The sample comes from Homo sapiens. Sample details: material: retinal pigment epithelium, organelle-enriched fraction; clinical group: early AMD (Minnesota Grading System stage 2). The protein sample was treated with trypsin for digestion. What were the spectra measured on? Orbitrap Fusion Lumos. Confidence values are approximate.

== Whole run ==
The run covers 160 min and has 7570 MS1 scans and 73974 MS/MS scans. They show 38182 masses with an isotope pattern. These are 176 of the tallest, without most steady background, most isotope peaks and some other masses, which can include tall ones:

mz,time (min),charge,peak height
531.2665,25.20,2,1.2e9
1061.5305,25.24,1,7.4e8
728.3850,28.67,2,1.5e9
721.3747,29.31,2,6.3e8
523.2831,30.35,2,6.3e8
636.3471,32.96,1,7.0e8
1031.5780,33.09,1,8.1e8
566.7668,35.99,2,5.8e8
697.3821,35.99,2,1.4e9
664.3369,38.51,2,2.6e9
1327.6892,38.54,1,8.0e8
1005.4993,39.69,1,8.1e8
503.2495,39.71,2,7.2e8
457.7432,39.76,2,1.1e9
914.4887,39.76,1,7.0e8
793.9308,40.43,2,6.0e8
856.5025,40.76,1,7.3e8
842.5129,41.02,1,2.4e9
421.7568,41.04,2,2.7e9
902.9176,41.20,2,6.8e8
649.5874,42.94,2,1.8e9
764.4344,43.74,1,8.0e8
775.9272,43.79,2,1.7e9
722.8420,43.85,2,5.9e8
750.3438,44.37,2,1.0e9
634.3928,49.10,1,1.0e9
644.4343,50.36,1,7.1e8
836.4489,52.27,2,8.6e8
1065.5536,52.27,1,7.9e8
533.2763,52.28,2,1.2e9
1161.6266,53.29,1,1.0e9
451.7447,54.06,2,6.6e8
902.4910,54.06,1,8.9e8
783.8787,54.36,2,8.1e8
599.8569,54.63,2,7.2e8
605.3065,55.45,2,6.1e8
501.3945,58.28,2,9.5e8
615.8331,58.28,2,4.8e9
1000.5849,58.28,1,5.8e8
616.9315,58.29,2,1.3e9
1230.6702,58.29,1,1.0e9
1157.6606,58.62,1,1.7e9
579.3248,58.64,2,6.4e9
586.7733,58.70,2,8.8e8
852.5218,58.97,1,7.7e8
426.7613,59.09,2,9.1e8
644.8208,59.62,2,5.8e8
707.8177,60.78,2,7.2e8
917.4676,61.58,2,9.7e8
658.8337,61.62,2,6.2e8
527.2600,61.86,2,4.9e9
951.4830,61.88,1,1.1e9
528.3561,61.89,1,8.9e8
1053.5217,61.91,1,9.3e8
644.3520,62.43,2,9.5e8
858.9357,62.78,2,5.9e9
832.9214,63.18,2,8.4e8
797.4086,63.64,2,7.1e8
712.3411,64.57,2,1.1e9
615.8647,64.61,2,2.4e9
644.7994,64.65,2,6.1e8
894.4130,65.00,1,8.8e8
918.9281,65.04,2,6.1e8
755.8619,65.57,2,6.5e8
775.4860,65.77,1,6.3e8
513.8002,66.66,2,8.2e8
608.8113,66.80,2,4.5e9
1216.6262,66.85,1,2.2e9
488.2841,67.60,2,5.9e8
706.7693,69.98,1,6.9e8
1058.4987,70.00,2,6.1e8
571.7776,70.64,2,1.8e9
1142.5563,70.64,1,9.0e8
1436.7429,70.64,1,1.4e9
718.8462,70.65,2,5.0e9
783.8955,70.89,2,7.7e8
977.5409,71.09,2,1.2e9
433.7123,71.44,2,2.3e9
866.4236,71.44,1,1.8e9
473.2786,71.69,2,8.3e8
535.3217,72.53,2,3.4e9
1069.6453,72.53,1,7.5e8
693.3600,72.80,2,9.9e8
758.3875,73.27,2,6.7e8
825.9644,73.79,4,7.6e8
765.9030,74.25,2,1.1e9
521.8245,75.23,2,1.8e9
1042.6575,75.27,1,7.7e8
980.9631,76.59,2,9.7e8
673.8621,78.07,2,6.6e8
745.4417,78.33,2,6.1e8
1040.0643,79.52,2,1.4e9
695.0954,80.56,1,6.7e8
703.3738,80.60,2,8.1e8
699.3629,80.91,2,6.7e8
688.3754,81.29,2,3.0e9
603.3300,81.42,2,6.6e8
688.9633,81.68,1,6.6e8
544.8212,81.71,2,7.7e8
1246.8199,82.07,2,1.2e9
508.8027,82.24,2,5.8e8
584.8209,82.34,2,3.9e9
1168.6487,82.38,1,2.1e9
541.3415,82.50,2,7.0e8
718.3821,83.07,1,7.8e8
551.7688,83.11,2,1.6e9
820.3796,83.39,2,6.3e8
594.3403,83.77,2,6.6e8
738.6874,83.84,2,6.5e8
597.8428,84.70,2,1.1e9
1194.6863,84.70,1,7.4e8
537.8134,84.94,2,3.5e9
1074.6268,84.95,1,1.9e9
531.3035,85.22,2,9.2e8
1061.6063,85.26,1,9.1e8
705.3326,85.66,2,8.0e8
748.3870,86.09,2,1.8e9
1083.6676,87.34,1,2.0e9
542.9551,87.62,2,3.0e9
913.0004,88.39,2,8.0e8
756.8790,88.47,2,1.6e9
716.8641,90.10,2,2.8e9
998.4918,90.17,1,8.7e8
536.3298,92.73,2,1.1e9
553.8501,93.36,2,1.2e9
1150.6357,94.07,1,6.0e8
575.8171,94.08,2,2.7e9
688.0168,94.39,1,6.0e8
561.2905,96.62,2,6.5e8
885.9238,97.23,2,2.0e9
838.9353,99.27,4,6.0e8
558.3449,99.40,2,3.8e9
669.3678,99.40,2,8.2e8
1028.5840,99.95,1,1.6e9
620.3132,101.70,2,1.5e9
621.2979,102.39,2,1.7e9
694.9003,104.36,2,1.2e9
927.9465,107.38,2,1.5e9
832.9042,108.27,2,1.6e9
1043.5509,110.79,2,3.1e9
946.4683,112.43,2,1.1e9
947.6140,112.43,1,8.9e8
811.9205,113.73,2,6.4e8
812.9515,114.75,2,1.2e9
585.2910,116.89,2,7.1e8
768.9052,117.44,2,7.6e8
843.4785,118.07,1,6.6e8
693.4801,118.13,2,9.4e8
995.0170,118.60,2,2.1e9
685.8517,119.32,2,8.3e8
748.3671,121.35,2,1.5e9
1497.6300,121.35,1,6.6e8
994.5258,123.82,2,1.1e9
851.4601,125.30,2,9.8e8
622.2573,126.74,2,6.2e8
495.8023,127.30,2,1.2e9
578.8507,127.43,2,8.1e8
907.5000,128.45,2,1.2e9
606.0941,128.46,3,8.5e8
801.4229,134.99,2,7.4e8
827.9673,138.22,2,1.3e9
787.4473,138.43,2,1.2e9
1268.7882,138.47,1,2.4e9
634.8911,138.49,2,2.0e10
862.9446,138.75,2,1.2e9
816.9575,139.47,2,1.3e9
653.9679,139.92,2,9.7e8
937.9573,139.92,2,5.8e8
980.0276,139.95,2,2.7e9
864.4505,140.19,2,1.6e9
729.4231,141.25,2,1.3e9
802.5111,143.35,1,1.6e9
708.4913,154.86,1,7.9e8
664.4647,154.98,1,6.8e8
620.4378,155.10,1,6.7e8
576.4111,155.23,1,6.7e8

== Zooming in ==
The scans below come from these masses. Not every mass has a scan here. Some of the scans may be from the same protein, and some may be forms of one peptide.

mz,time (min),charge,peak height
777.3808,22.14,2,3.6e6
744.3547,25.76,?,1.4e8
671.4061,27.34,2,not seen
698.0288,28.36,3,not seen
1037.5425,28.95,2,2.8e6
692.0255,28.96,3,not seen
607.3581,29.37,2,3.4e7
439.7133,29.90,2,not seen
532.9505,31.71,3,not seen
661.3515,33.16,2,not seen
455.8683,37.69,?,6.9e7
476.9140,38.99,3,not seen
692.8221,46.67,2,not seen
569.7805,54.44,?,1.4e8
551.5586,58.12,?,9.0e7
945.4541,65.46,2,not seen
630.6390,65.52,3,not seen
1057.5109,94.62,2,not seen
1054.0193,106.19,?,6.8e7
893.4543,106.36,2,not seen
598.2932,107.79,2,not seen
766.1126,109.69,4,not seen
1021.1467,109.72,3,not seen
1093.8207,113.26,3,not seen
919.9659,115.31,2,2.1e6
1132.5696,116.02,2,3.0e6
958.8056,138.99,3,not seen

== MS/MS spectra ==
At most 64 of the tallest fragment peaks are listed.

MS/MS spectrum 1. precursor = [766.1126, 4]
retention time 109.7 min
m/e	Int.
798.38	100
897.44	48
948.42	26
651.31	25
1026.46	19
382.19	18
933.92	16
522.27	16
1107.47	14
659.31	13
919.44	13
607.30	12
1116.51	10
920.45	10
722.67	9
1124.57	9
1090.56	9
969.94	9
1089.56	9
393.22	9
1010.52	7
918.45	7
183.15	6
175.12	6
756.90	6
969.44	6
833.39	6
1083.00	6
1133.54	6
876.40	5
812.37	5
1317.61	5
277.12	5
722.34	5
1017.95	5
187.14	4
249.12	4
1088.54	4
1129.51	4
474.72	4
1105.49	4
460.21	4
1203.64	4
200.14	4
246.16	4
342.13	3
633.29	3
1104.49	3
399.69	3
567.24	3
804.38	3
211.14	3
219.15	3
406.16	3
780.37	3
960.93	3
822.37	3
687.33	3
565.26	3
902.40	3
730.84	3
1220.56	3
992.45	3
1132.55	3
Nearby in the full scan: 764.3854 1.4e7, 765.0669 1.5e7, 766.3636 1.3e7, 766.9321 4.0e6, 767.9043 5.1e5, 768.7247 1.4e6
Ion assignments: 175.12: y1; 200.14: int. AK; 246.16: y2; 249.12: int. FE-CO; 277.12: int. FE; 342.13: int. PED; 382.19: b3; 393.22: y3; 399.69: y6²⁺; 406.16: int. FEE; 474.72: b8²⁺; 522.27: y4; 567.24: int. PQPED; 607.30: b5; 633.29: y5-H2O; 651.31: y5; 687.33: b12²⁺; 722.34: b19³⁺; 722.67: b19³⁺ M+1; 730.84: b13²⁺; 780.37: y6-H2O; 798.38: y6; 804.38: b21³⁺; 812.37: b14²⁺; 833.39: b7; 876.40: b15²⁺; 897.44: y7; 933.92: b16²⁺; 948.42: b8; 969.44: b17²⁺; 969.94: b17²⁺ M+1; 1010.52: y8; 1017.95: b18-NH3²⁺; 1026.46: b18²⁺; 1083.00: b19²⁺; 1116.51: b10; 1124.57: y9
Peptide: LMHPQPEDPAKESYQDANLVFEEFAR, very strong
Protein: S-arrestin (SAG, P10523)

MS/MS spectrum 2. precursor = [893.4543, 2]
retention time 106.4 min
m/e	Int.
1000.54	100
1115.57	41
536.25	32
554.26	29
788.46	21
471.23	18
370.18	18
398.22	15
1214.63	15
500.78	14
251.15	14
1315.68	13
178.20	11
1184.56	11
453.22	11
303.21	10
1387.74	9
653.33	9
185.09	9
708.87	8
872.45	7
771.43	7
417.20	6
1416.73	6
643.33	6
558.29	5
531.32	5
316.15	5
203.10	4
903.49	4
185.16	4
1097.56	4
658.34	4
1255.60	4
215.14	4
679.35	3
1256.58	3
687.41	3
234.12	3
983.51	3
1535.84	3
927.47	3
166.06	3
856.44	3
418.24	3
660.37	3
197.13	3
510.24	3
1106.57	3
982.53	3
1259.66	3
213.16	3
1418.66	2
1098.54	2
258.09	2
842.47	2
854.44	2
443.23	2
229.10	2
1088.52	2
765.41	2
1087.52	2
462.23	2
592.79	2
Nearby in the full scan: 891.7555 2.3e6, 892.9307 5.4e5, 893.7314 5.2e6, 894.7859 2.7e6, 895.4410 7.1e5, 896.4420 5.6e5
Ion assignments: 185.09: int. TT-H2O; 185.16: int. VI-CO; 197.13: int. LT-H2O; 203.10: int. TT; 213.16: int. VI; 215.14: int. LT; 229.10: a2; 303.21: y2; 316.15: int. TVD; 370.18: b3; 417.20: int. TTVD; 418.24: y3; 443.23: a4; 453.22: b4-H2O; 471.23: b4; 500.78: y9²⁺; 531.32: y4; 554.26: b5-H2O; 558.29: y10²⁺; 653.33: b6-H2O; 658.34: y12²⁺; 687.41: y6; 708.87: y13²⁺; 765.41: y14²⁺; 788.46: y7; 903.49: y8; 982.53: y9-H2O; 983.51: y9-NH3; 1000.54: y9; 1097.56: y10-H2O; 1098.54: y10-NH3; 1115.57: y10; 1214.63: y11; 1255.60: b12; 1315.68: y12; 1416.73: y13
Peptide: C(pyrocam)ILTTVDPDTGVIDRK, moderate
Protein: Mitochondrial amidoxime reducing component 2 (MTARC2, Q969Z3), if the peptide is right

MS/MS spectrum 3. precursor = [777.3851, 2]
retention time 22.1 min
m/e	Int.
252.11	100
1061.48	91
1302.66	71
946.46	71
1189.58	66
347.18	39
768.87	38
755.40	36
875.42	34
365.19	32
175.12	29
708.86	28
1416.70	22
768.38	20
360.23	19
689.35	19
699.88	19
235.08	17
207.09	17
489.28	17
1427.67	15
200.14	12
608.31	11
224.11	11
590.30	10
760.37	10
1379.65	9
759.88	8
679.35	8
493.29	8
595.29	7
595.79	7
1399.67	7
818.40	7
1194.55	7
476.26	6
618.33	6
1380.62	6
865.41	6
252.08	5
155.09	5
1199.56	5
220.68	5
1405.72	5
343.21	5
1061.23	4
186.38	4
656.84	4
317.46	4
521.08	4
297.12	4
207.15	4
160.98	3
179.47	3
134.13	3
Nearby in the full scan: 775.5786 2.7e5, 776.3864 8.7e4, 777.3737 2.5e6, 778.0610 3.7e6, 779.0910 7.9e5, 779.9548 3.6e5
Ion assignments: 175.12: y1; 224.11: a2; 235.08: b2-NH3; 252.11: b2; 343.21: y3-NH3; 347.18: b3-H2O; 360.23: y3; 365.19: b3; 476.26: b4-NH3; 489.28: y4; 493.29: b4; 590.30: b5-H2O; 595.29: y11²⁺; 608.31: b5; 679.35: b6; 689.35: y6; 708.86: y13²⁺; 768.38: parent-H2O²⁺; 768.87: parent-NH3²⁺; 818.40: y7; 865.41: b8; 875.42: y8; 946.46: y9; 1061.48: y10; 1189.58: y11; 1302.66: y12; 1379.65: b13; 1399.67: y13-NH3; 1416.70: y13
Peptide: HNLKDAGEAEEGKR, very strong
Protein: S-arrestin (SAG, P10523)

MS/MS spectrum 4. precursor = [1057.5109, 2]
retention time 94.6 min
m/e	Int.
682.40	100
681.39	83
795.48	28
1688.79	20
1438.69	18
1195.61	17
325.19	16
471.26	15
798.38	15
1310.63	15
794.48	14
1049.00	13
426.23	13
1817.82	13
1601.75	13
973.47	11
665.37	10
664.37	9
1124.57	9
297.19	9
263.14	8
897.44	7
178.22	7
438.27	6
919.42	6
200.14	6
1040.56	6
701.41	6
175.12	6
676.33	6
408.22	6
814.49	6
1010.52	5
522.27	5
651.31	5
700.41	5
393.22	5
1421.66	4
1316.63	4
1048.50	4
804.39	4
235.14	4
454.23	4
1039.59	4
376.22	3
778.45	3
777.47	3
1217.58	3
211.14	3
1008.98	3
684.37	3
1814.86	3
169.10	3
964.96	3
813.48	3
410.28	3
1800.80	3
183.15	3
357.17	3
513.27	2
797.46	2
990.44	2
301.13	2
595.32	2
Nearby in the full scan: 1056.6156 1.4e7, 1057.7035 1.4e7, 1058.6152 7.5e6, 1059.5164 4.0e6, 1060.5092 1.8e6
Compared with scan 1, this peptide measures about 947.41 Da lighter. Recurring here: scan 1's y1, y3, y4, y5, y6, y7, y8 and y9. Shifted by that mass: scan 1's b10 to 169.10 (b2 here).
Ion assignments: 169.10: b2; 175.12: y1; 200.14: int. AK; 297.19: b3; 393.22: y3; 408.22: b4-H2O; 426.23: b4; 513.27: b5; 522.27: y4; 651.31: y5; 676.33: b6; 798.38: y6; 804.39: b7; 897.44: y7; 919.42: b8; 973.47: y16²⁺; 1008.98: y17²⁺; 1010.52: y8; 1048.50: parent-H2O²⁺; 1049.00: parent-NH3²⁺; 1124.57: y9; 1195.61: y10; 1217.58: b11; 1310.63: y11; 1421.66: y12-NH3; 1438.69: y12; 1601.75: y13; 1688.79: y14; 1800.80: y15-NH3; 1817.82: y15
Peptide: PAKESYQDANLVFEEFAR, very strong
Protein: S-arrestin (SAG, P10523)

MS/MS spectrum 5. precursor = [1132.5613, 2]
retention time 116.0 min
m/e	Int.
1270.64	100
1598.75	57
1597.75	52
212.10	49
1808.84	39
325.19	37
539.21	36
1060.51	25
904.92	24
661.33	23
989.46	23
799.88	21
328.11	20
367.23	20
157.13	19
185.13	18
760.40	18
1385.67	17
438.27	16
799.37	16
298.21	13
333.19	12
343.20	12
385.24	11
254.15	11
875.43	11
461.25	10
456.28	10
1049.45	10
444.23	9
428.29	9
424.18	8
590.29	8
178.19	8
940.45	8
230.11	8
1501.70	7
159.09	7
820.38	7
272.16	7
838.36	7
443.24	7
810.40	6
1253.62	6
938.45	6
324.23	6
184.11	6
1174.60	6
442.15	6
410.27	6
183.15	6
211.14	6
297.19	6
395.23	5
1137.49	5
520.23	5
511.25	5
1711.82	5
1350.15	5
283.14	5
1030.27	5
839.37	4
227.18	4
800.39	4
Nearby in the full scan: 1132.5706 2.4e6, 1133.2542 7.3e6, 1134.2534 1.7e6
Ion assignments: 157.13: a2; 159.09: immonium W; 183.15: int. PL-CO; 184.11: int. PN-CO; 185.13: b2; 211.14: int. PL; 212.10: int. PN; 227.18: int. LL; 254.15: int. LSA-H2O; 272.16: int. LSA; 283.14: int. APN; 298.21: b3; 328.11: int. PDD; 333.19: y2; 367.23: b4-H2O; 385.24: b4; 424.18: int. PNPD; 428.29: a5; 438.27: b5-H2O; 442.15: int. NPDD; 443.24: y3-H2O; 444.23: y3-NH3; 456.28: b5; 461.25: y3; 511.25: int. PLAND; 539.21: int. PNPDD; 590.29: y4; 661.33: y5; 760.40: y6; 799.37: y14²⁺; 799.88: y14²⁺ M+1; 875.43: y7; 904.92: y16²⁺; 940.45: y17²⁺; 989.46: y8; 1060.51: y9; 1253.62: y11-NH3; 1270.64: y11; 1385.67: y12; 1597.75: y14; 1598.75: y14 M+1; 1808.84: y16
Peptide: ALLSAPNPDDPLANDVAEQWK, very strong
Protein: Ubiquitin-conjugating enzyme E2 N (UBE2N, P61088)

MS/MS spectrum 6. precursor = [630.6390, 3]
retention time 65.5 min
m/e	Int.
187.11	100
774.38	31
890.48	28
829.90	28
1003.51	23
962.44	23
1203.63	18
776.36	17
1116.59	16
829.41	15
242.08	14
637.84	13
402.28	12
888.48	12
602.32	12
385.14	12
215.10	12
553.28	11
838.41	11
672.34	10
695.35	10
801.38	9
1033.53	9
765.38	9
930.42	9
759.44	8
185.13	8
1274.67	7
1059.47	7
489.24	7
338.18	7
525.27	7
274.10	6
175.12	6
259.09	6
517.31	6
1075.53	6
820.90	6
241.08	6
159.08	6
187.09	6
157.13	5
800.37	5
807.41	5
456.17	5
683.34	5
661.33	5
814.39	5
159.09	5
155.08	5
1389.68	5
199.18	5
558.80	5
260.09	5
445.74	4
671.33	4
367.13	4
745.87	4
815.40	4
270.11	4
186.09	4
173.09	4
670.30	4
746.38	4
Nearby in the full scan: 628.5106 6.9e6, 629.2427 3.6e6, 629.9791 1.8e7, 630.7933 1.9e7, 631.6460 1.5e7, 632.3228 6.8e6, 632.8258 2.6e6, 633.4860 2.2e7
Ion assignments: 159.08: int. GT; 186.09: int. QG; 187.11: a2; 215.10: b2; 241.08: int. EE-H2O; 259.09: int. EE; 274.10: int. GTD; 402.28: y3; 517.31: y4; 558.80: y9²⁺; 602.32: y10²⁺; 637.84: y11²⁺; 695.35: y12²⁺; 745.87: y13²⁺; 759.44: y6; 765.38: y14-H2O²⁺; 774.38: y14²⁺; 829.41: y15-H2O²⁺; 829.90: y15-NH3²⁺; 838.41: y15²⁺; 888.48: y7; 1003.51: y8; 1116.59: y9; 1203.63: y10; 1274.67: y11; 1389.68: y12
Peptide: DVQGTDASLDEELDRVK, very strong
Protein: Stomatin-like protein 2, mitochondrial (STOML2, Q9UJZ1)
Apparently also in the isolation window: LAIWDTAGQER, charge 2, m/z 630.32; its peaks: 175.12: y1; 185.13: b2; 489.24: y4; 661.33: y6; 776.36: y7; 962.44: y8; 1075.53: y9

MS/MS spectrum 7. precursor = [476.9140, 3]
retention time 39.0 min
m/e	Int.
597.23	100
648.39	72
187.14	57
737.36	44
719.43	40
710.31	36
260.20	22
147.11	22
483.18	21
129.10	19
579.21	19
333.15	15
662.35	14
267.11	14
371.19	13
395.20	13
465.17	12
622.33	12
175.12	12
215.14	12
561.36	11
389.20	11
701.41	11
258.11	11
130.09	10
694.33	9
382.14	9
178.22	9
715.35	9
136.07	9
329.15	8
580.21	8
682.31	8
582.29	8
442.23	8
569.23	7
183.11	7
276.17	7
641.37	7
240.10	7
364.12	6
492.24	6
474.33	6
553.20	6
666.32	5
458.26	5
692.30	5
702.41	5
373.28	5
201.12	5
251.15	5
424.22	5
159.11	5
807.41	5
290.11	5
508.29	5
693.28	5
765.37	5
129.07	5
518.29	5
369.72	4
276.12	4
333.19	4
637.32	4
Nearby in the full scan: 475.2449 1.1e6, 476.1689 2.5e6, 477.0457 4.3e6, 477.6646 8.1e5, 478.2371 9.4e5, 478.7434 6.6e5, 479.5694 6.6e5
Ion assignments: 129.10: y1-H2O; 130.09: y1-NH3; 147.11: y1; 187.14: y3²⁺; 258.11: int. SST-H2O; 260.20: y2; 267.11: b2; 276.12: int. SST; 290.11: b5-H2O²⁺; 364.12: b3-H2O; 373.28: y3; 382.14: b3; 389.20: int. SSTI; 465.17: b4-H2O; 474.33: y4; 483.18: b4; 561.36: y5; 569.23: a5; 579.21: b5-H2O; 597.23: b5; 648.39: y6; 682.31: a6; 692.30: b6-H2O; 693.28: b6-NH3; 701.41: y7-H2O; 702.41: y7-NH3; 710.31: b6; 719.43: y7
Peptide: HEDTNLASSTIIK, very strong
Protein: S-arrestin (SAG, P10523)
Apparently also in the isolation window: TLDNLGYR, charge 2, m/z 476.25; its peaks: 175.12: y1; 215.14: b2; 395.20: y3; 508.29: y4; 622.33: y5; 737.36: y6

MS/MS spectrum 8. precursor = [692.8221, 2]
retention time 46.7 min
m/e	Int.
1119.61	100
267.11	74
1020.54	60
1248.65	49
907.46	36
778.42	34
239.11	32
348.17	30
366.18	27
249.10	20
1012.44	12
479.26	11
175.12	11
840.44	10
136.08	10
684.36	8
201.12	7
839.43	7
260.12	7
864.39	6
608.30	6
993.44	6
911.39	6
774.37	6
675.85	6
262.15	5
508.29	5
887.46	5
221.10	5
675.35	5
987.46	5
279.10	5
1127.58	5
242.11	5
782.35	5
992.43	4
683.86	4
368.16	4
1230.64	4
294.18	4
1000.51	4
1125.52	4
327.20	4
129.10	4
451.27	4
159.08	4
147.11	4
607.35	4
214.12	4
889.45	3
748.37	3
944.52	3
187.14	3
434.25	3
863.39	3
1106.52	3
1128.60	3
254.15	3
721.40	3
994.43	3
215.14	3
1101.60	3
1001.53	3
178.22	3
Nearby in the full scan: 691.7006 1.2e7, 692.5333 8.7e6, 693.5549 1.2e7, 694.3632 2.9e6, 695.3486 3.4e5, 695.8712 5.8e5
Ion assignments: 129.10: y1-H2O; 147.11: y1; 159.08: b2; 242.11: b3-H2O; 260.12: b3; 294.18: y2; 782.35: y6; 911.39: y7; 994.43: y8-H2O; 1012.44: y8; 1125.52: y9
Peptide: TGTLTENNMEFK, strong
Protein: Phospholipid-transporting ATPase IH (ATP11A, P98196)
Apparently also in the isolation window: HEVLEGNVGYLR, charge 2, m/z 693.36; its peaks: 175.12: y1; 267.11: b2; 366.18: b3; 451.27: y3; 479.26: b4; 508.29: y4; 608.30: b5; 721.40: y6; 778.42: y7; 907.46: y8; 1020.54: y9; 1119.61: y10; 1248.65: y11

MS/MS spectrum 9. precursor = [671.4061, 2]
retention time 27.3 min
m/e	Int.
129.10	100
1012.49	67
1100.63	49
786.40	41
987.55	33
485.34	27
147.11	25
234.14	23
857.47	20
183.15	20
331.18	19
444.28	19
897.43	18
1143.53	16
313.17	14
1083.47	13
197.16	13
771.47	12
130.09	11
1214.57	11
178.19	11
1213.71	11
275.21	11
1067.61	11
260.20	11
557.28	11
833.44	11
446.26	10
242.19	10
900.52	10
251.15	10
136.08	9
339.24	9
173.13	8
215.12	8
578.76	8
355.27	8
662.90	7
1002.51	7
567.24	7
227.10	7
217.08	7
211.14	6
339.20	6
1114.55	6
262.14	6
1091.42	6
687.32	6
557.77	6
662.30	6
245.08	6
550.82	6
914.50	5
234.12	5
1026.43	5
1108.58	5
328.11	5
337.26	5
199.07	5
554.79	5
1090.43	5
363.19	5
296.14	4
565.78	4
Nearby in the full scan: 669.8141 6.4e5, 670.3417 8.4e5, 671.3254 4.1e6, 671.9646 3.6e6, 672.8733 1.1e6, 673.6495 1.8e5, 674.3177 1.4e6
Ion assignments: 129.10: y1-H2O; 130.09: y1-NH3; 147.11: y1; 242.19: b2; 275.21: y2; 337.26: b3-H2O; 339.20: int. QPL; 339.24: int. PLK; 355.27: b3; 485.34: y4; 550.82: y10²⁺; 771.47: y7; 857.47: b8; 900.52: y8; 987.55: y9; 1067.61: b10; 1100.63: y10; 1213.71: y11
Peptide: KLLSESAQPLKK, very strong
Protein: Thioredoxin-related transmembrane protein 1 (TMX1, Q9H3N1)

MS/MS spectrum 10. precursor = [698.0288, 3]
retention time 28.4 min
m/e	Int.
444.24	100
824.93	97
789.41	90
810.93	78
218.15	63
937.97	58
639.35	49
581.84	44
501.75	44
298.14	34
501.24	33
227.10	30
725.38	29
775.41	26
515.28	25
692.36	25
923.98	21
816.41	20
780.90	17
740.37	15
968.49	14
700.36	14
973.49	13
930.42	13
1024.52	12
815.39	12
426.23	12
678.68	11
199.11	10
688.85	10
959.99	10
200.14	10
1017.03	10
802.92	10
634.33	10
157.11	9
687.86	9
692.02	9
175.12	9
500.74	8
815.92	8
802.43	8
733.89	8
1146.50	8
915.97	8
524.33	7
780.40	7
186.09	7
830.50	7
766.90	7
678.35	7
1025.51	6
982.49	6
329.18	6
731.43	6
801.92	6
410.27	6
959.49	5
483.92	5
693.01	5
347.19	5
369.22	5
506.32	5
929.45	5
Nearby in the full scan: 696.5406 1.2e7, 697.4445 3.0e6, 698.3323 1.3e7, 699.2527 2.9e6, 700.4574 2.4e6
Ion assignments: 186.09: int. GQ; 199.11: int. PE-CO; 200.14: y2-H2O; 218.15: y2; 227.10: int. PE; 298.14: int. APE; 329.18: y3-H2O; 347.19: y3; 426.23: y4-H2O; 444.24: y4; 506.32: b4-NH3; 515.28: y5; 524.33: b9²⁺; 581.84: b10²⁺; 639.35: b11²⁺; 687.86: b12-H2O²⁺; 692.02: parent-H2O³⁺; 692.36: parent-NH3³⁺; 700.36: y7; 725.38: b13²⁺; 731.43: b6-NH3; 780.40: b14-H2O²⁺; 780.90: b14-NH3²⁺; 789.41: b14²⁺; 815.39: y8; 815.92: b15-H2O²⁺; 816.41: b15-NH3²⁺; 824.93: b15²⁺; 830.50: b7-NH3; 930.42: y9; 937.97: b17²⁺; 959.49: y18-H2O²⁺; 959.99: y18-NH3²⁺; 968.49: y18²⁺; 973.49: b18²⁺; 1146.50: y11
Peptide: RPLRPQVVTDDDGQAPEAK, very strong
Protein: Adipocyte plasma membrane-associated protein (APMAP, Q9HDC9)

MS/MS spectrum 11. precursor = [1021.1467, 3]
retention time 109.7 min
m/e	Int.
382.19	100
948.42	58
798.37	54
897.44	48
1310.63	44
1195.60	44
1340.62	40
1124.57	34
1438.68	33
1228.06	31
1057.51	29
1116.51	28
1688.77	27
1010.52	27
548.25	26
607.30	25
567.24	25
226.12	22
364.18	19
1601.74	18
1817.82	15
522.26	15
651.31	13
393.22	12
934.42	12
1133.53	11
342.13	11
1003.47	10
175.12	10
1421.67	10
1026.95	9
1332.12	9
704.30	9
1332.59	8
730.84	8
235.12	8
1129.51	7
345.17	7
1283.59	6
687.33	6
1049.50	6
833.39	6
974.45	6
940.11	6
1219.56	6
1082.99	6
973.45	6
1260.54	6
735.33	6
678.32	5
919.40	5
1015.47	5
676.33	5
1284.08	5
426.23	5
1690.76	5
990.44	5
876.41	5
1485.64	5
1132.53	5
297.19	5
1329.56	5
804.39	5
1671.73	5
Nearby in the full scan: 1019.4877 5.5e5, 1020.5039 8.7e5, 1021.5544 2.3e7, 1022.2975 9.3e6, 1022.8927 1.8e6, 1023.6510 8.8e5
Same neutral mass as scan 1, in a different charge state and at about the same time. Recurring here: scan 1's y1, y3, y4, y5, y6, y7, y8 and y9.
Ion assignments: 175.12: y1; 226.12: int. PQ; 235.12: int. HP; 297.19: int. PAK; 342.13: int. PED; 364.18: b3-H2O; 382.19: b3; 393.22: y3; 426.23: int. PAKE; 522.26: y4; 567.24: int. PQPED; 607.30: b5; 651.31: y5; 676.33: int. PAKESY; 678.32: b12-H2O²⁺; 687.33: b12²⁺; 730.84: b13²⁺; 798.37: y6; 833.39: b7; 876.41: b15²⁺; 897.44: y7; 948.42: b8; 973.45: y16²⁺; 1010.52: y8; 1015.47: parent-NH3³⁺; 1057.51: y18²⁺; 1082.99: b19²⁺; 1116.51: b10; 1124.57: y9; 1132.53: b20²⁺; 1195.60: y10; 1219.56: y21-NH3²⁺; 1228.06: y21²⁺; 1283.59: y22-NH3²⁺; 1310.63: y11; 1332.12: y23-NH3²⁺; 1340.62: y23²⁺; 1421.67: y12-NH3; 1438.68: y12; 1601.74: y13; 1671.73: y14-NH3; 1688.77: y14; 1817.82: y15
Peptide: LMHPQPEDPAKESYQDANLVFEEFAR, very strong
Protein: S-arrestin (SAG, P10523)

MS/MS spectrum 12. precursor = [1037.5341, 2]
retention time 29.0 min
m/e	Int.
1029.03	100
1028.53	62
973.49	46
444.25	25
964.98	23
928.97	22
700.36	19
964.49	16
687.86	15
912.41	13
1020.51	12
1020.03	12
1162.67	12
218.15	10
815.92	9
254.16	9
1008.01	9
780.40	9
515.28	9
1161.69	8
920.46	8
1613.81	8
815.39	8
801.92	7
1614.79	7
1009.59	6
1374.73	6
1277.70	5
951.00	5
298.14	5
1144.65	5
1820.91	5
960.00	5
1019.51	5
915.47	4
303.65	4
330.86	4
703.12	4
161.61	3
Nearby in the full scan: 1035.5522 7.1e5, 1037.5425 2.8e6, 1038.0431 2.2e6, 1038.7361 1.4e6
Ion assignments: 218.15: y2; 254.16: b2; 298.14: int. APE; 444.25: y4; 515.28: y5; 687.86: b12²⁺; 700.36: y7; 780.40: b14²⁺; 815.39: y8; 815.92: b15²⁺; 912.41: y9; 920.46: b17-NH3²⁺; 928.97: b17²⁺; 964.49: b18²⁺; 964.98: b18²⁺ M+1; 1028.53: parent-H2O²⁺; 1029.03: parent-NH3²⁺; 1144.65: b10-H2O; 1162.67: b10; 1374.73: b12; 1613.81: b15-NH3; 1820.91: y17
Peptide: RPLRPQVVTDD(-h2o)DGQAPEAK, very weak / RPLRPQVVTDDD(-h2o)GQAPEAK, very weak
Same sequence; the site is what is uncertain.
Protein: Adipocyte plasma membrane-associated protein (APMAP, Q9HDC9), if the peptide is right

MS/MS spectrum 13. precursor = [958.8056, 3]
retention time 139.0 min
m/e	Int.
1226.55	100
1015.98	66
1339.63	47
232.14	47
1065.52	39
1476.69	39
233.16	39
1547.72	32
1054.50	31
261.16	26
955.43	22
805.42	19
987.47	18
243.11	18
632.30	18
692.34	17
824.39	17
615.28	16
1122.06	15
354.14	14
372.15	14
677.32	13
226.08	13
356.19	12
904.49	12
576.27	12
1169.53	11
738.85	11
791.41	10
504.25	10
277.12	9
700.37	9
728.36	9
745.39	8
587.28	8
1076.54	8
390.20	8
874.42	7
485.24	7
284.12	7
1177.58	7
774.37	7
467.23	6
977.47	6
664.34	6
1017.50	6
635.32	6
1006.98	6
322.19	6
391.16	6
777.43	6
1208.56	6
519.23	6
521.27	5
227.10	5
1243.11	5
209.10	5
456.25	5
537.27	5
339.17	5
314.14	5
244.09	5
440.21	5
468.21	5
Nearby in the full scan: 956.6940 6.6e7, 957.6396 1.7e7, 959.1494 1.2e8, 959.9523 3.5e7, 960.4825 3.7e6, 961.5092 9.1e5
Ion assignments: 209.10: int. AH; 226.08: int. EN-H2O; 227.10: int. PE; 232.14: y2; 233.16: a2; 243.11: int. NQ; 244.09: int. EN; 261.16: b2; 277.12: int. FE; 284.12: int. GPE; 314.14: int. PES; 322.19: int. IAH; 339.17: y7²⁺; 354.14: int. ENQ-H2O; 356.19: int. NQL; 372.15: int. ENQ; 390.20: b3; 391.16: int. FEN; 485.24: int. ENQL; 504.25: b4; 576.27: y6; 615.28: b5-NH3; 632.30: b5; 635.32: int. PESIAH; 677.32: y7; 728.36: b6-NH3; 738.85: y14²⁺; 745.39: b6; 774.37: y15²⁺; 824.39: y8; 874.42: y17²⁺; 955.43: y9; 987.47: y19²⁺; 1006.98: y20-H2O²⁺; 1015.98: y20²⁺; 1017.50: b19-NH3²⁺; 1054.50: y10; 1065.52: y21²⁺; 1122.06: y22²⁺; 1169.53: y11; 1177.58: y23-NH3²⁺; 1226.55: y12; 1243.11: y24²⁺; 1339.63: y13; 1476.69: y14; 1547.72: y15
Peptide: LFENQLVGPESIAHIGDVMFTGTADGR, very strong
Protein: Adipocyte plasma membrane-associated protein (APMAP, Q9HDC9)

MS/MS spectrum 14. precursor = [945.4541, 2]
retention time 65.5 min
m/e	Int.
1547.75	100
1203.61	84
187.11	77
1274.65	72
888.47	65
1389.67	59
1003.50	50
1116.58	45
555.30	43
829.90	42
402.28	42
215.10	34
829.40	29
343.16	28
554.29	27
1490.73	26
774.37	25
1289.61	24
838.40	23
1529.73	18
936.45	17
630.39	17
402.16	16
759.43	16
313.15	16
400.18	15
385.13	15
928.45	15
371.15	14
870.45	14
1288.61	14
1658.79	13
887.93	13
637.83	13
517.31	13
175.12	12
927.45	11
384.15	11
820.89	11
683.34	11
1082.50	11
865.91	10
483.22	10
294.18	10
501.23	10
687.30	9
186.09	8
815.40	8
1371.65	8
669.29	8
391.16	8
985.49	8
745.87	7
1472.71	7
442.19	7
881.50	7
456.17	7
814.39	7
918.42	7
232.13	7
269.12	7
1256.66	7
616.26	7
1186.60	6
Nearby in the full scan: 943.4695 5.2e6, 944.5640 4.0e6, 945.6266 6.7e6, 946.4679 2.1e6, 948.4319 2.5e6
The same neutral mass as scan 6, at another charge and at about the same time. Recurring here: that scan's y9, y10, y11, y11²⁺, y12, y13²⁺, y14²⁺ and y15²⁺.
Ion assignments: 186.09: int. QG; 187.11: a2; 215.10: b2; 343.16: b3; 400.18: b4; 402.16: int. QGTD; 402.28: y3; 483.22: b5-H2O; 501.23: b5; 517.31: y4; 630.39: y5; 637.83: y11²⁺; 669.29: b7-H2O; 687.30: b7; 745.87: y13²⁺; 759.43: y6; 774.37: y14²⁺; 829.40: y15-H2O²⁺; 829.90: y15-NH3²⁺; 838.40: y15²⁺; 870.45: y7-H2O; 887.93: y16²⁺; 888.47: y7; 936.45: parent-H2O²⁺; 985.49: y8-H2O; 1003.50: y8; 1116.58: y9; 1203.61: y10; 1274.65: y11; 1371.65: y12-H2O; 1389.67: y12; 1472.71: y13-H2O; 1490.73: y13; 1529.73: y14-H2O; 1547.75: y14; 1658.79: y15-NH3
Peptide: DVQGTDASLDEELDRVK, very strong
Protein: Stomatin-like protein 2, mitochondrial (STOML2, Q9UJZ1)

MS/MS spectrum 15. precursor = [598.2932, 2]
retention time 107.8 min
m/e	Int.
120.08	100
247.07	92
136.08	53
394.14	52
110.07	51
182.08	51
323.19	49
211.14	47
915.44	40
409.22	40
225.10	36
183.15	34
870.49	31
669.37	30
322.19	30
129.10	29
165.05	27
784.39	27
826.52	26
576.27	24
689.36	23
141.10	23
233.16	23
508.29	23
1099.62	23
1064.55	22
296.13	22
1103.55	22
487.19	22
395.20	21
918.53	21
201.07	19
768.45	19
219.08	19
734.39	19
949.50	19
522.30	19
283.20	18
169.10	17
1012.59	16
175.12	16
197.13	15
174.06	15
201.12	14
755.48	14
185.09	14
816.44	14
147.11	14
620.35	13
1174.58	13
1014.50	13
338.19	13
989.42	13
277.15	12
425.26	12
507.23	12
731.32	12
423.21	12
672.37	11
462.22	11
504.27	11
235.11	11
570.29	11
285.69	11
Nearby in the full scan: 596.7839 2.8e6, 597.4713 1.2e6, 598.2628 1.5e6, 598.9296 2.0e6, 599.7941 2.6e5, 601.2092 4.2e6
Ion assignments: 110.07: immonium H; 120.08: immonium F; 136.08: immonium Y; 182.08: y1; 219.08: a2; 247.07: b2; 296.13: int. SHA; 394.14: b3; 395.20: int. SHAV; 409.22: int. LSHA; 507.23: b4; 576.27: y5; 689.36: y6; 915.44: b8; 949.50: y8; 1014.50: b9; 1064.55: y9
Peptide: MDFILSHAVY, very strong
Protein: UDP-glucose:glycoprotein glucosyltransferase 1 (UGGT1, Q9NYU2)

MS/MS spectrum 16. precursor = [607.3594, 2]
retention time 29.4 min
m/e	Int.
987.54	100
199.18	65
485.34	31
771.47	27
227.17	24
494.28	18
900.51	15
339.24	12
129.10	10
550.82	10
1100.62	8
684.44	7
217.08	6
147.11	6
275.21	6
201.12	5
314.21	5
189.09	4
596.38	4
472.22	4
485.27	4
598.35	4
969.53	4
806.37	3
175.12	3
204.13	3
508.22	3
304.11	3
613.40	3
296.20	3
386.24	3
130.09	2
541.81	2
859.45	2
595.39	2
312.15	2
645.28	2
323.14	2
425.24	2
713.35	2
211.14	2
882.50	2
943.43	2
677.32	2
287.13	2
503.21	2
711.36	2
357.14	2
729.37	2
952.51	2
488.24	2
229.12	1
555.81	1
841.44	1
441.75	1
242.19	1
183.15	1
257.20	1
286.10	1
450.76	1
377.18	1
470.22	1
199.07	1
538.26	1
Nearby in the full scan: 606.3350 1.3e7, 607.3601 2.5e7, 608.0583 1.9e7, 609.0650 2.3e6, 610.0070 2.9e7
Against scan 9, the neutral mass is about 128.09 Da lighter. The peaks in common include that scan's y1, y2, y4, y7, y8, y9, y10 and y10²⁺. Shifted by that mass: that scan's b3 to 227.17 (b2 here), b8 to 729.37 (b7 here).
Ion assignments: 129.10: y1-H2O; 130.09: y1-NH3; 147.11: y1; 183.15: int. PL-CO; 189.09: int. SE-CO; 199.07: int. SE-H2O; 199.18: a2; 201.12: int. LS; 211.14: int. PL; 217.08: int. SE; 227.17: b2; 242.19: int. LK; 257.20: y2-H2O; 275.21: y2; 286.10: int. SES-H2O; 287.13: int. SAQ; 296.20: b3-H2O; 304.11: int. SES; 314.21: b3; 339.24: int. PLK; 386.24: y7²⁺; 425.24: b4-H2O; 441.75: y8-H2O²⁺; 450.76: y8²⁺; 485.27: y9-H2O²⁺; 485.34: y4; 494.28: y9²⁺; 541.81: y10-H2O²⁺; 550.82: y10²⁺; 596.38: y5-NH3; 598.35: parent-H2O²⁺; 613.40: y5; 684.44: y6; 711.36: b7-H2O; 729.37: b7; 771.47: y7; 882.50: y8-H2O; 900.51: y8; 969.53: y9-H2O; 987.54: y9; 1100.62: y10
Peptide: LLSESAQPLKK, very strong
Protein: Thioredoxin-related transmembrane protein 1 (TMX1, Q9H3N1)

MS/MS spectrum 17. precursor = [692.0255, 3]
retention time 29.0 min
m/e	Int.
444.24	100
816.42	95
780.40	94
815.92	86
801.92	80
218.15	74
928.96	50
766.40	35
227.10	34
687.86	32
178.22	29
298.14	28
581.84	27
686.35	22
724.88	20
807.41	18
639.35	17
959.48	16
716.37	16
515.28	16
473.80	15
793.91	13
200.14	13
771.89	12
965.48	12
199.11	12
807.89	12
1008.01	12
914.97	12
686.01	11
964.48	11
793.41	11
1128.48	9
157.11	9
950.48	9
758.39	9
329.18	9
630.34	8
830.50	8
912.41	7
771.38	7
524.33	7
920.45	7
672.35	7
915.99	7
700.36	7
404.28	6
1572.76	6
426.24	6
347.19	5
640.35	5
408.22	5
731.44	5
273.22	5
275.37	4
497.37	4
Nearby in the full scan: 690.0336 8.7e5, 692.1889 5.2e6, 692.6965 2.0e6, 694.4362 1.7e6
Compared with scan 10, the neutral mass is about 18.01 Da lighter. The peaks in common include that scan's b9²⁺, b10²⁺, b11²⁺, y2, y3, y4, y5 and y7. Shifted by that mass, divided by the ion's charge: that scan's b13²⁺ to 716.37, b14²⁺ to 780.40, b15²⁺ to 815.92, b17²⁺ to 928.96, b18²⁺ to 964.48.
Ion assignments: 199.11: int. PE-CO; 200.14: y2-H2O; 218.15: y2; 227.10: int. PE; 298.14: int. APE; 329.18: y3-H2O; 347.19: y3; 426.24: y4-H2O; 444.24: y4; 473.80: b8²⁺; 515.28: y5; 524.33: b9²⁺; 581.84: b10²⁺; 630.34: b11-H2O²⁺; 639.35: b11²⁺; 686.01: parent-H2O³⁺; 686.35: parent-NH3³⁺; 687.86: b12²⁺; 700.36: y7; 716.37: b13²⁺; 731.44: b6-NH3; 771.38: b14-H2O²⁺; 771.89: b14-NH3²⁺; 780.40: b14²⁺; 807.41: b15-NH3²⁺; 815.92: b15²⁺; 816.42: b15²⁺ M+1; 830.50: b7-NH3; 912.41: y9; 920.45: b17-NH3²⁺; 928.96: b17²⁺; 950.48: y18-H2O²⁺; 959.48: y18²⁺; 964.48: b18²⁺; 1128.48: y11
Peptide: RPLRPQVVTDDD(-h2o)GQAPEAK, weak / RPLRPQVVTDD(-h2o)DGQAPEAK, very weak
Same sequence; the site is what is uncertain.
Protein: Adipocyte plasma membrane-associated protein (APMAP, Q9HDC9)

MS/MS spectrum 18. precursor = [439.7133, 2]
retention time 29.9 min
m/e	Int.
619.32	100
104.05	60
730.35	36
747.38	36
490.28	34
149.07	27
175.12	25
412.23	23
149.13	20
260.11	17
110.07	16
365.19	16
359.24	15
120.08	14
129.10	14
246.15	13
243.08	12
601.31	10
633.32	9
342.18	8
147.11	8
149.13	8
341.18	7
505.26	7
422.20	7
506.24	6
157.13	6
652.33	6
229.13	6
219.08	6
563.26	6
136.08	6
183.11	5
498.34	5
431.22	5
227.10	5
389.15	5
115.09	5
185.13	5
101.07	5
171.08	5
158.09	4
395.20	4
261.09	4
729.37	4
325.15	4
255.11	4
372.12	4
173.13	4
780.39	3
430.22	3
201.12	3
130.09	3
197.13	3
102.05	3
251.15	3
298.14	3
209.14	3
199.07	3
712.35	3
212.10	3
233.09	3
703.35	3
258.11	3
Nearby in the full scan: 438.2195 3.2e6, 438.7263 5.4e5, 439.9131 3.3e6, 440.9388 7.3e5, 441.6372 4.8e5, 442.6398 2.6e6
Ion assignments: 101.07: immonium Q; 102.05: immonium E; 104.05: immonium M; 157.13: int. IA-CO; 158.09: y1-NH3; 175.12: y1; 185.13: int. IA; 229.13: y2-NH3; 243.08: b2-NH3; 246.15: y2; 258.11: int. QE; 260.11: b2; 261.09: int. EM; 359.24: y3; 365.19: y6-H2O²⁺; 372.12: b3-NH3; 389.15: b3; 490.28: y4; 601.31: y5-H2O; 619.32: y5; 729.37: y6-H2O; 730.35: y6-NH3; 747.38: y6
Peptide: MQEMIAR, very strong
Protein: Septin-2 (SEPTIN2, Q15019)

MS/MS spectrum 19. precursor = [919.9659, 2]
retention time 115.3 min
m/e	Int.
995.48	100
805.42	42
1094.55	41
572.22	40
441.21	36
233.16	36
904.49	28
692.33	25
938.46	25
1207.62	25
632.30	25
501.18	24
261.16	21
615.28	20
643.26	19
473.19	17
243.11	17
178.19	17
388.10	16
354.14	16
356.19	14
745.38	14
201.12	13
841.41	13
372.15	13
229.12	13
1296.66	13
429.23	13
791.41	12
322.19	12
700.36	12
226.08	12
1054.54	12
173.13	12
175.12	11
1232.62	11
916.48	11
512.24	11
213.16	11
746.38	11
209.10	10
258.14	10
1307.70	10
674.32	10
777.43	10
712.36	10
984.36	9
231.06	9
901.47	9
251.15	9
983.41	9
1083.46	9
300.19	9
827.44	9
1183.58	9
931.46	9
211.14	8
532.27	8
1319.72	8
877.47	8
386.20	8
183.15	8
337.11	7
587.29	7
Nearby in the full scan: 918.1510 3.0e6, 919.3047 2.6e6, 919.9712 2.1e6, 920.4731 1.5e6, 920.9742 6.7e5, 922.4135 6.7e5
Relative to scan 13, this peptide measures about 1035.48 Da lighter. Recurring here: scan 13's b2, b5 and b6. Moved by the same mass: that scan's y14 to 441.21 (y4 here), y15 to 512.24 (y5 here).
Ion assignments: 233.16: a2; 261.16: b2; 322.19: int. IAH; 354.14: int. ENQ-H2O; 356.19: int. NQL; 372.15: int. ENQ; 441.21: y4; 512.24: y5; 615.28: b5-NH3; 632.30: b5; 712.36: y7; 745.38: b6; 841.41: y8; 901.47: b8; 938.46: y9; 995.48: y10; 1094.55: y11; 1207.62: y12
Peptide: LFENQLVGPESIAHIGD, very strong
Protein: Adipocyte plasma membrane-associated protein (APMAP, Q9HDC9)

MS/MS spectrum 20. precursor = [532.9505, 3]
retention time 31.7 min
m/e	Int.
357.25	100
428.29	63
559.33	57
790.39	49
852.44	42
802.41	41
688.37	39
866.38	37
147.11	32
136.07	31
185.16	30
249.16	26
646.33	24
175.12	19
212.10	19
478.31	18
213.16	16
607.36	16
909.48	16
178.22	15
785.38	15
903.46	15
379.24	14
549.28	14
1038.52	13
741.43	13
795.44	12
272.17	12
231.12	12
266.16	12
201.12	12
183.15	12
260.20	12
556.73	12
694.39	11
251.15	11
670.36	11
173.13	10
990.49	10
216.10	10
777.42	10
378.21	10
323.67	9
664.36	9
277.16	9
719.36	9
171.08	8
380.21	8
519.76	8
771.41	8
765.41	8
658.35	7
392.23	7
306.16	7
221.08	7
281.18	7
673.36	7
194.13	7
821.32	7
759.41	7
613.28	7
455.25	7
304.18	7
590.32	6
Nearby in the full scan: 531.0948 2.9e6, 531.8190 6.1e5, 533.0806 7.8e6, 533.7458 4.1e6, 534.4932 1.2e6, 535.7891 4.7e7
Ion assignments: 147.11: y1; 185.16: int. LV-CO; 213.16: int. LV; 216.10: int. TN; 251.15: int. HL; 260.20: y2; 266.16: b2; 304.18: b5²⁺; 357.25: y3; 379.24: b3; 428.29: y4; 478.31: b4; 519.76: b9²⁺; 559.33: y5; 607.36: b5; 670.36: y6-H2O; 688.37: y6; 694.39: b6; 777.42: b7-H2O; 785.38: y7-NH3; 795.44: b7; 802.41: y7; 903.46: y8; 909.48: b8; 990.49: y9; 1038.52: b9
Peptide: KHLVESTNEMAPLK, very strong
Protein: UDP-glucose:glycoprotein glucosyltransferase 1 (UGGT1, Q9NYU2)

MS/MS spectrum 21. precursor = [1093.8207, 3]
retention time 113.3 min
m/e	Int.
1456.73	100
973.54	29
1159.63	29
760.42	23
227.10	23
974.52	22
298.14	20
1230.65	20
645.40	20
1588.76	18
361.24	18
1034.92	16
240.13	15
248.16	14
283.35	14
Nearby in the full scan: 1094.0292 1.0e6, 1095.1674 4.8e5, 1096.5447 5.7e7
Ion assignments: 227.10: int. PE; 248.16: y2; 298.14: int. PEA; 361.24: y3; 645.40: y6; 760.42: y7; 973.54: y9; 1230.65: y11; 1456.73: y13
Peptide: SAGDGTDWEKEDQC(cam)LMPEAWNVDQGVITK, strong
Protein: Striatin (STRN, O43815)

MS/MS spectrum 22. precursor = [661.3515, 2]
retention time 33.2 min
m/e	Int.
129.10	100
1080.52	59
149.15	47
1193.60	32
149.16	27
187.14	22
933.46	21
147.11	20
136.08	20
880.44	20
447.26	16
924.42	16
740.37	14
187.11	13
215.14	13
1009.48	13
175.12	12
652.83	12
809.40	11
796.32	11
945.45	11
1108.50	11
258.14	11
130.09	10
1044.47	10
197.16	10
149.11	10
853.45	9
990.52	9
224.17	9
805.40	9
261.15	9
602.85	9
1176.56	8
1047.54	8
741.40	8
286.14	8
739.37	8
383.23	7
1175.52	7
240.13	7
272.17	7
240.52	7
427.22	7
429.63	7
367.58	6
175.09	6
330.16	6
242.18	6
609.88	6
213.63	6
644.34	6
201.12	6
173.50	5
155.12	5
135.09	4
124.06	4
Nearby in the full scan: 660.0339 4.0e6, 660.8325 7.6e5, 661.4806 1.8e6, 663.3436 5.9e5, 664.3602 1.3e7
Ion assignments: 129.10: y1-H2O; 130.09: y1-NH3; 136.08: immonium Y; 147.11: y1; 224.17: b2-H2O; 242.18: b2; 258.14: y2-H2O; 652.83: parent-NH3²⁺; 805.40: b7; 809.40: y6; 880.44: y7; 933.46: b8; 1009.48: y8; 1080.52: y9; 1176.56: y10-NH3; 1193.60: y10
Peptide: KLAEAYEQIEK, very strong
Protein: Phospholipid-transporting ATPase IH (ATP11A, P98196)

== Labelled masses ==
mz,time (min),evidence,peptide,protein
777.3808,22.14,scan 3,HNLKDAGEAEEGKR,SAG
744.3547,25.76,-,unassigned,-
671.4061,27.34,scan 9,KLLSESAQPLKK,TMX1
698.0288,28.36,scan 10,RPLRPQVVTDDDGQAPEAK,APMAP
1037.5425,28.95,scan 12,RPLRPQVVTDD(-h2o)DGQAPEAK (only a guess),"APMAP, if the peptide is right"
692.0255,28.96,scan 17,RPLRPQVVTDDD(-h2o)GQAPEAK (site uncertain),APMAP
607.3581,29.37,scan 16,LLSESAQPLKK,TMX1
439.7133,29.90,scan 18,MQEMIAR,SEPTIN2
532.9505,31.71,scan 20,KHLVESTNEMAPLK,UGGT1
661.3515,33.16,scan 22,KLAEAYEQIEK,ATP11A
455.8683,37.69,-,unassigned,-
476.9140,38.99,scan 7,HEDTNLASSTIIK,SAG
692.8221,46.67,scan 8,TGTLTENNMEFK,ATP11A
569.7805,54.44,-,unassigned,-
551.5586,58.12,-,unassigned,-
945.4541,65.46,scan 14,DVQGTDASLDEELDRVK,STOML2
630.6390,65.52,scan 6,DVQGTDASLDEELDRVK,STOML2
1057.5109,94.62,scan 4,PAKESYQDANLVFEEFAR,SAG
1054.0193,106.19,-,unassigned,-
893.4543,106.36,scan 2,C(pyrocam)ILTTVDPDTGVIDRK (uncertain),"MTARC2, if the peptide is right"
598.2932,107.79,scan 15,MDFILSHAVY,UGGT1
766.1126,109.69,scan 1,LMHPQPEDPAKESYQDANLVFEEFAR,SAG
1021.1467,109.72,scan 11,LMHPQPEDPAKESYQDANLVFEEFAR,SAG
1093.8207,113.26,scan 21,SAGDGTDWEKEDQC(cam)LMPEAWNVDQGVITK,STRN
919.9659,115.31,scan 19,LFENQLVGPESIAHIGD,APMAP
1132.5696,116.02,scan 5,ALLSAPNPDDPLANDVAEQWK,UBE2N
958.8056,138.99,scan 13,LFENQLVGPESIAHIGDVMFTGTADGR,APMAP

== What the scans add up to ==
- Scans 1, 3, 4, 7 and 11: 4 peptides of S-arrestin (SAG, P10523). These scans cover residues 305-317 and 359-398 of its 405 residues.
- Scans 8 and 22: 2 peptides of Phospholipid-transporting ATPase IH (ATP11A, P98196). These scans cover residues 416-427 and 641-651 of its 1134 residues.
- Scans 9 and 16: 2 peptides of Thioredoxin-related transmembrane protein 1 (TMX1, Q9H3N1). These scans cover residues 223-234 of its 280 residues.
- Scans 10, 13, 17 and 19: 3 peptides of Adipocyte plasma membrane-associated protein (APMAP, Q9HDC9). These scans cover residues 11-29 and 94-120 of its 416 residues. Scan 12 may belong here too.
- Scans 15 and 20: 2 peptides of UDP-glucose:glycoprotein glucosyltransferase 1 (UGGT1, Q9NYU2). These scans cover residues 306-319 and 870-879 of its 1555 residues.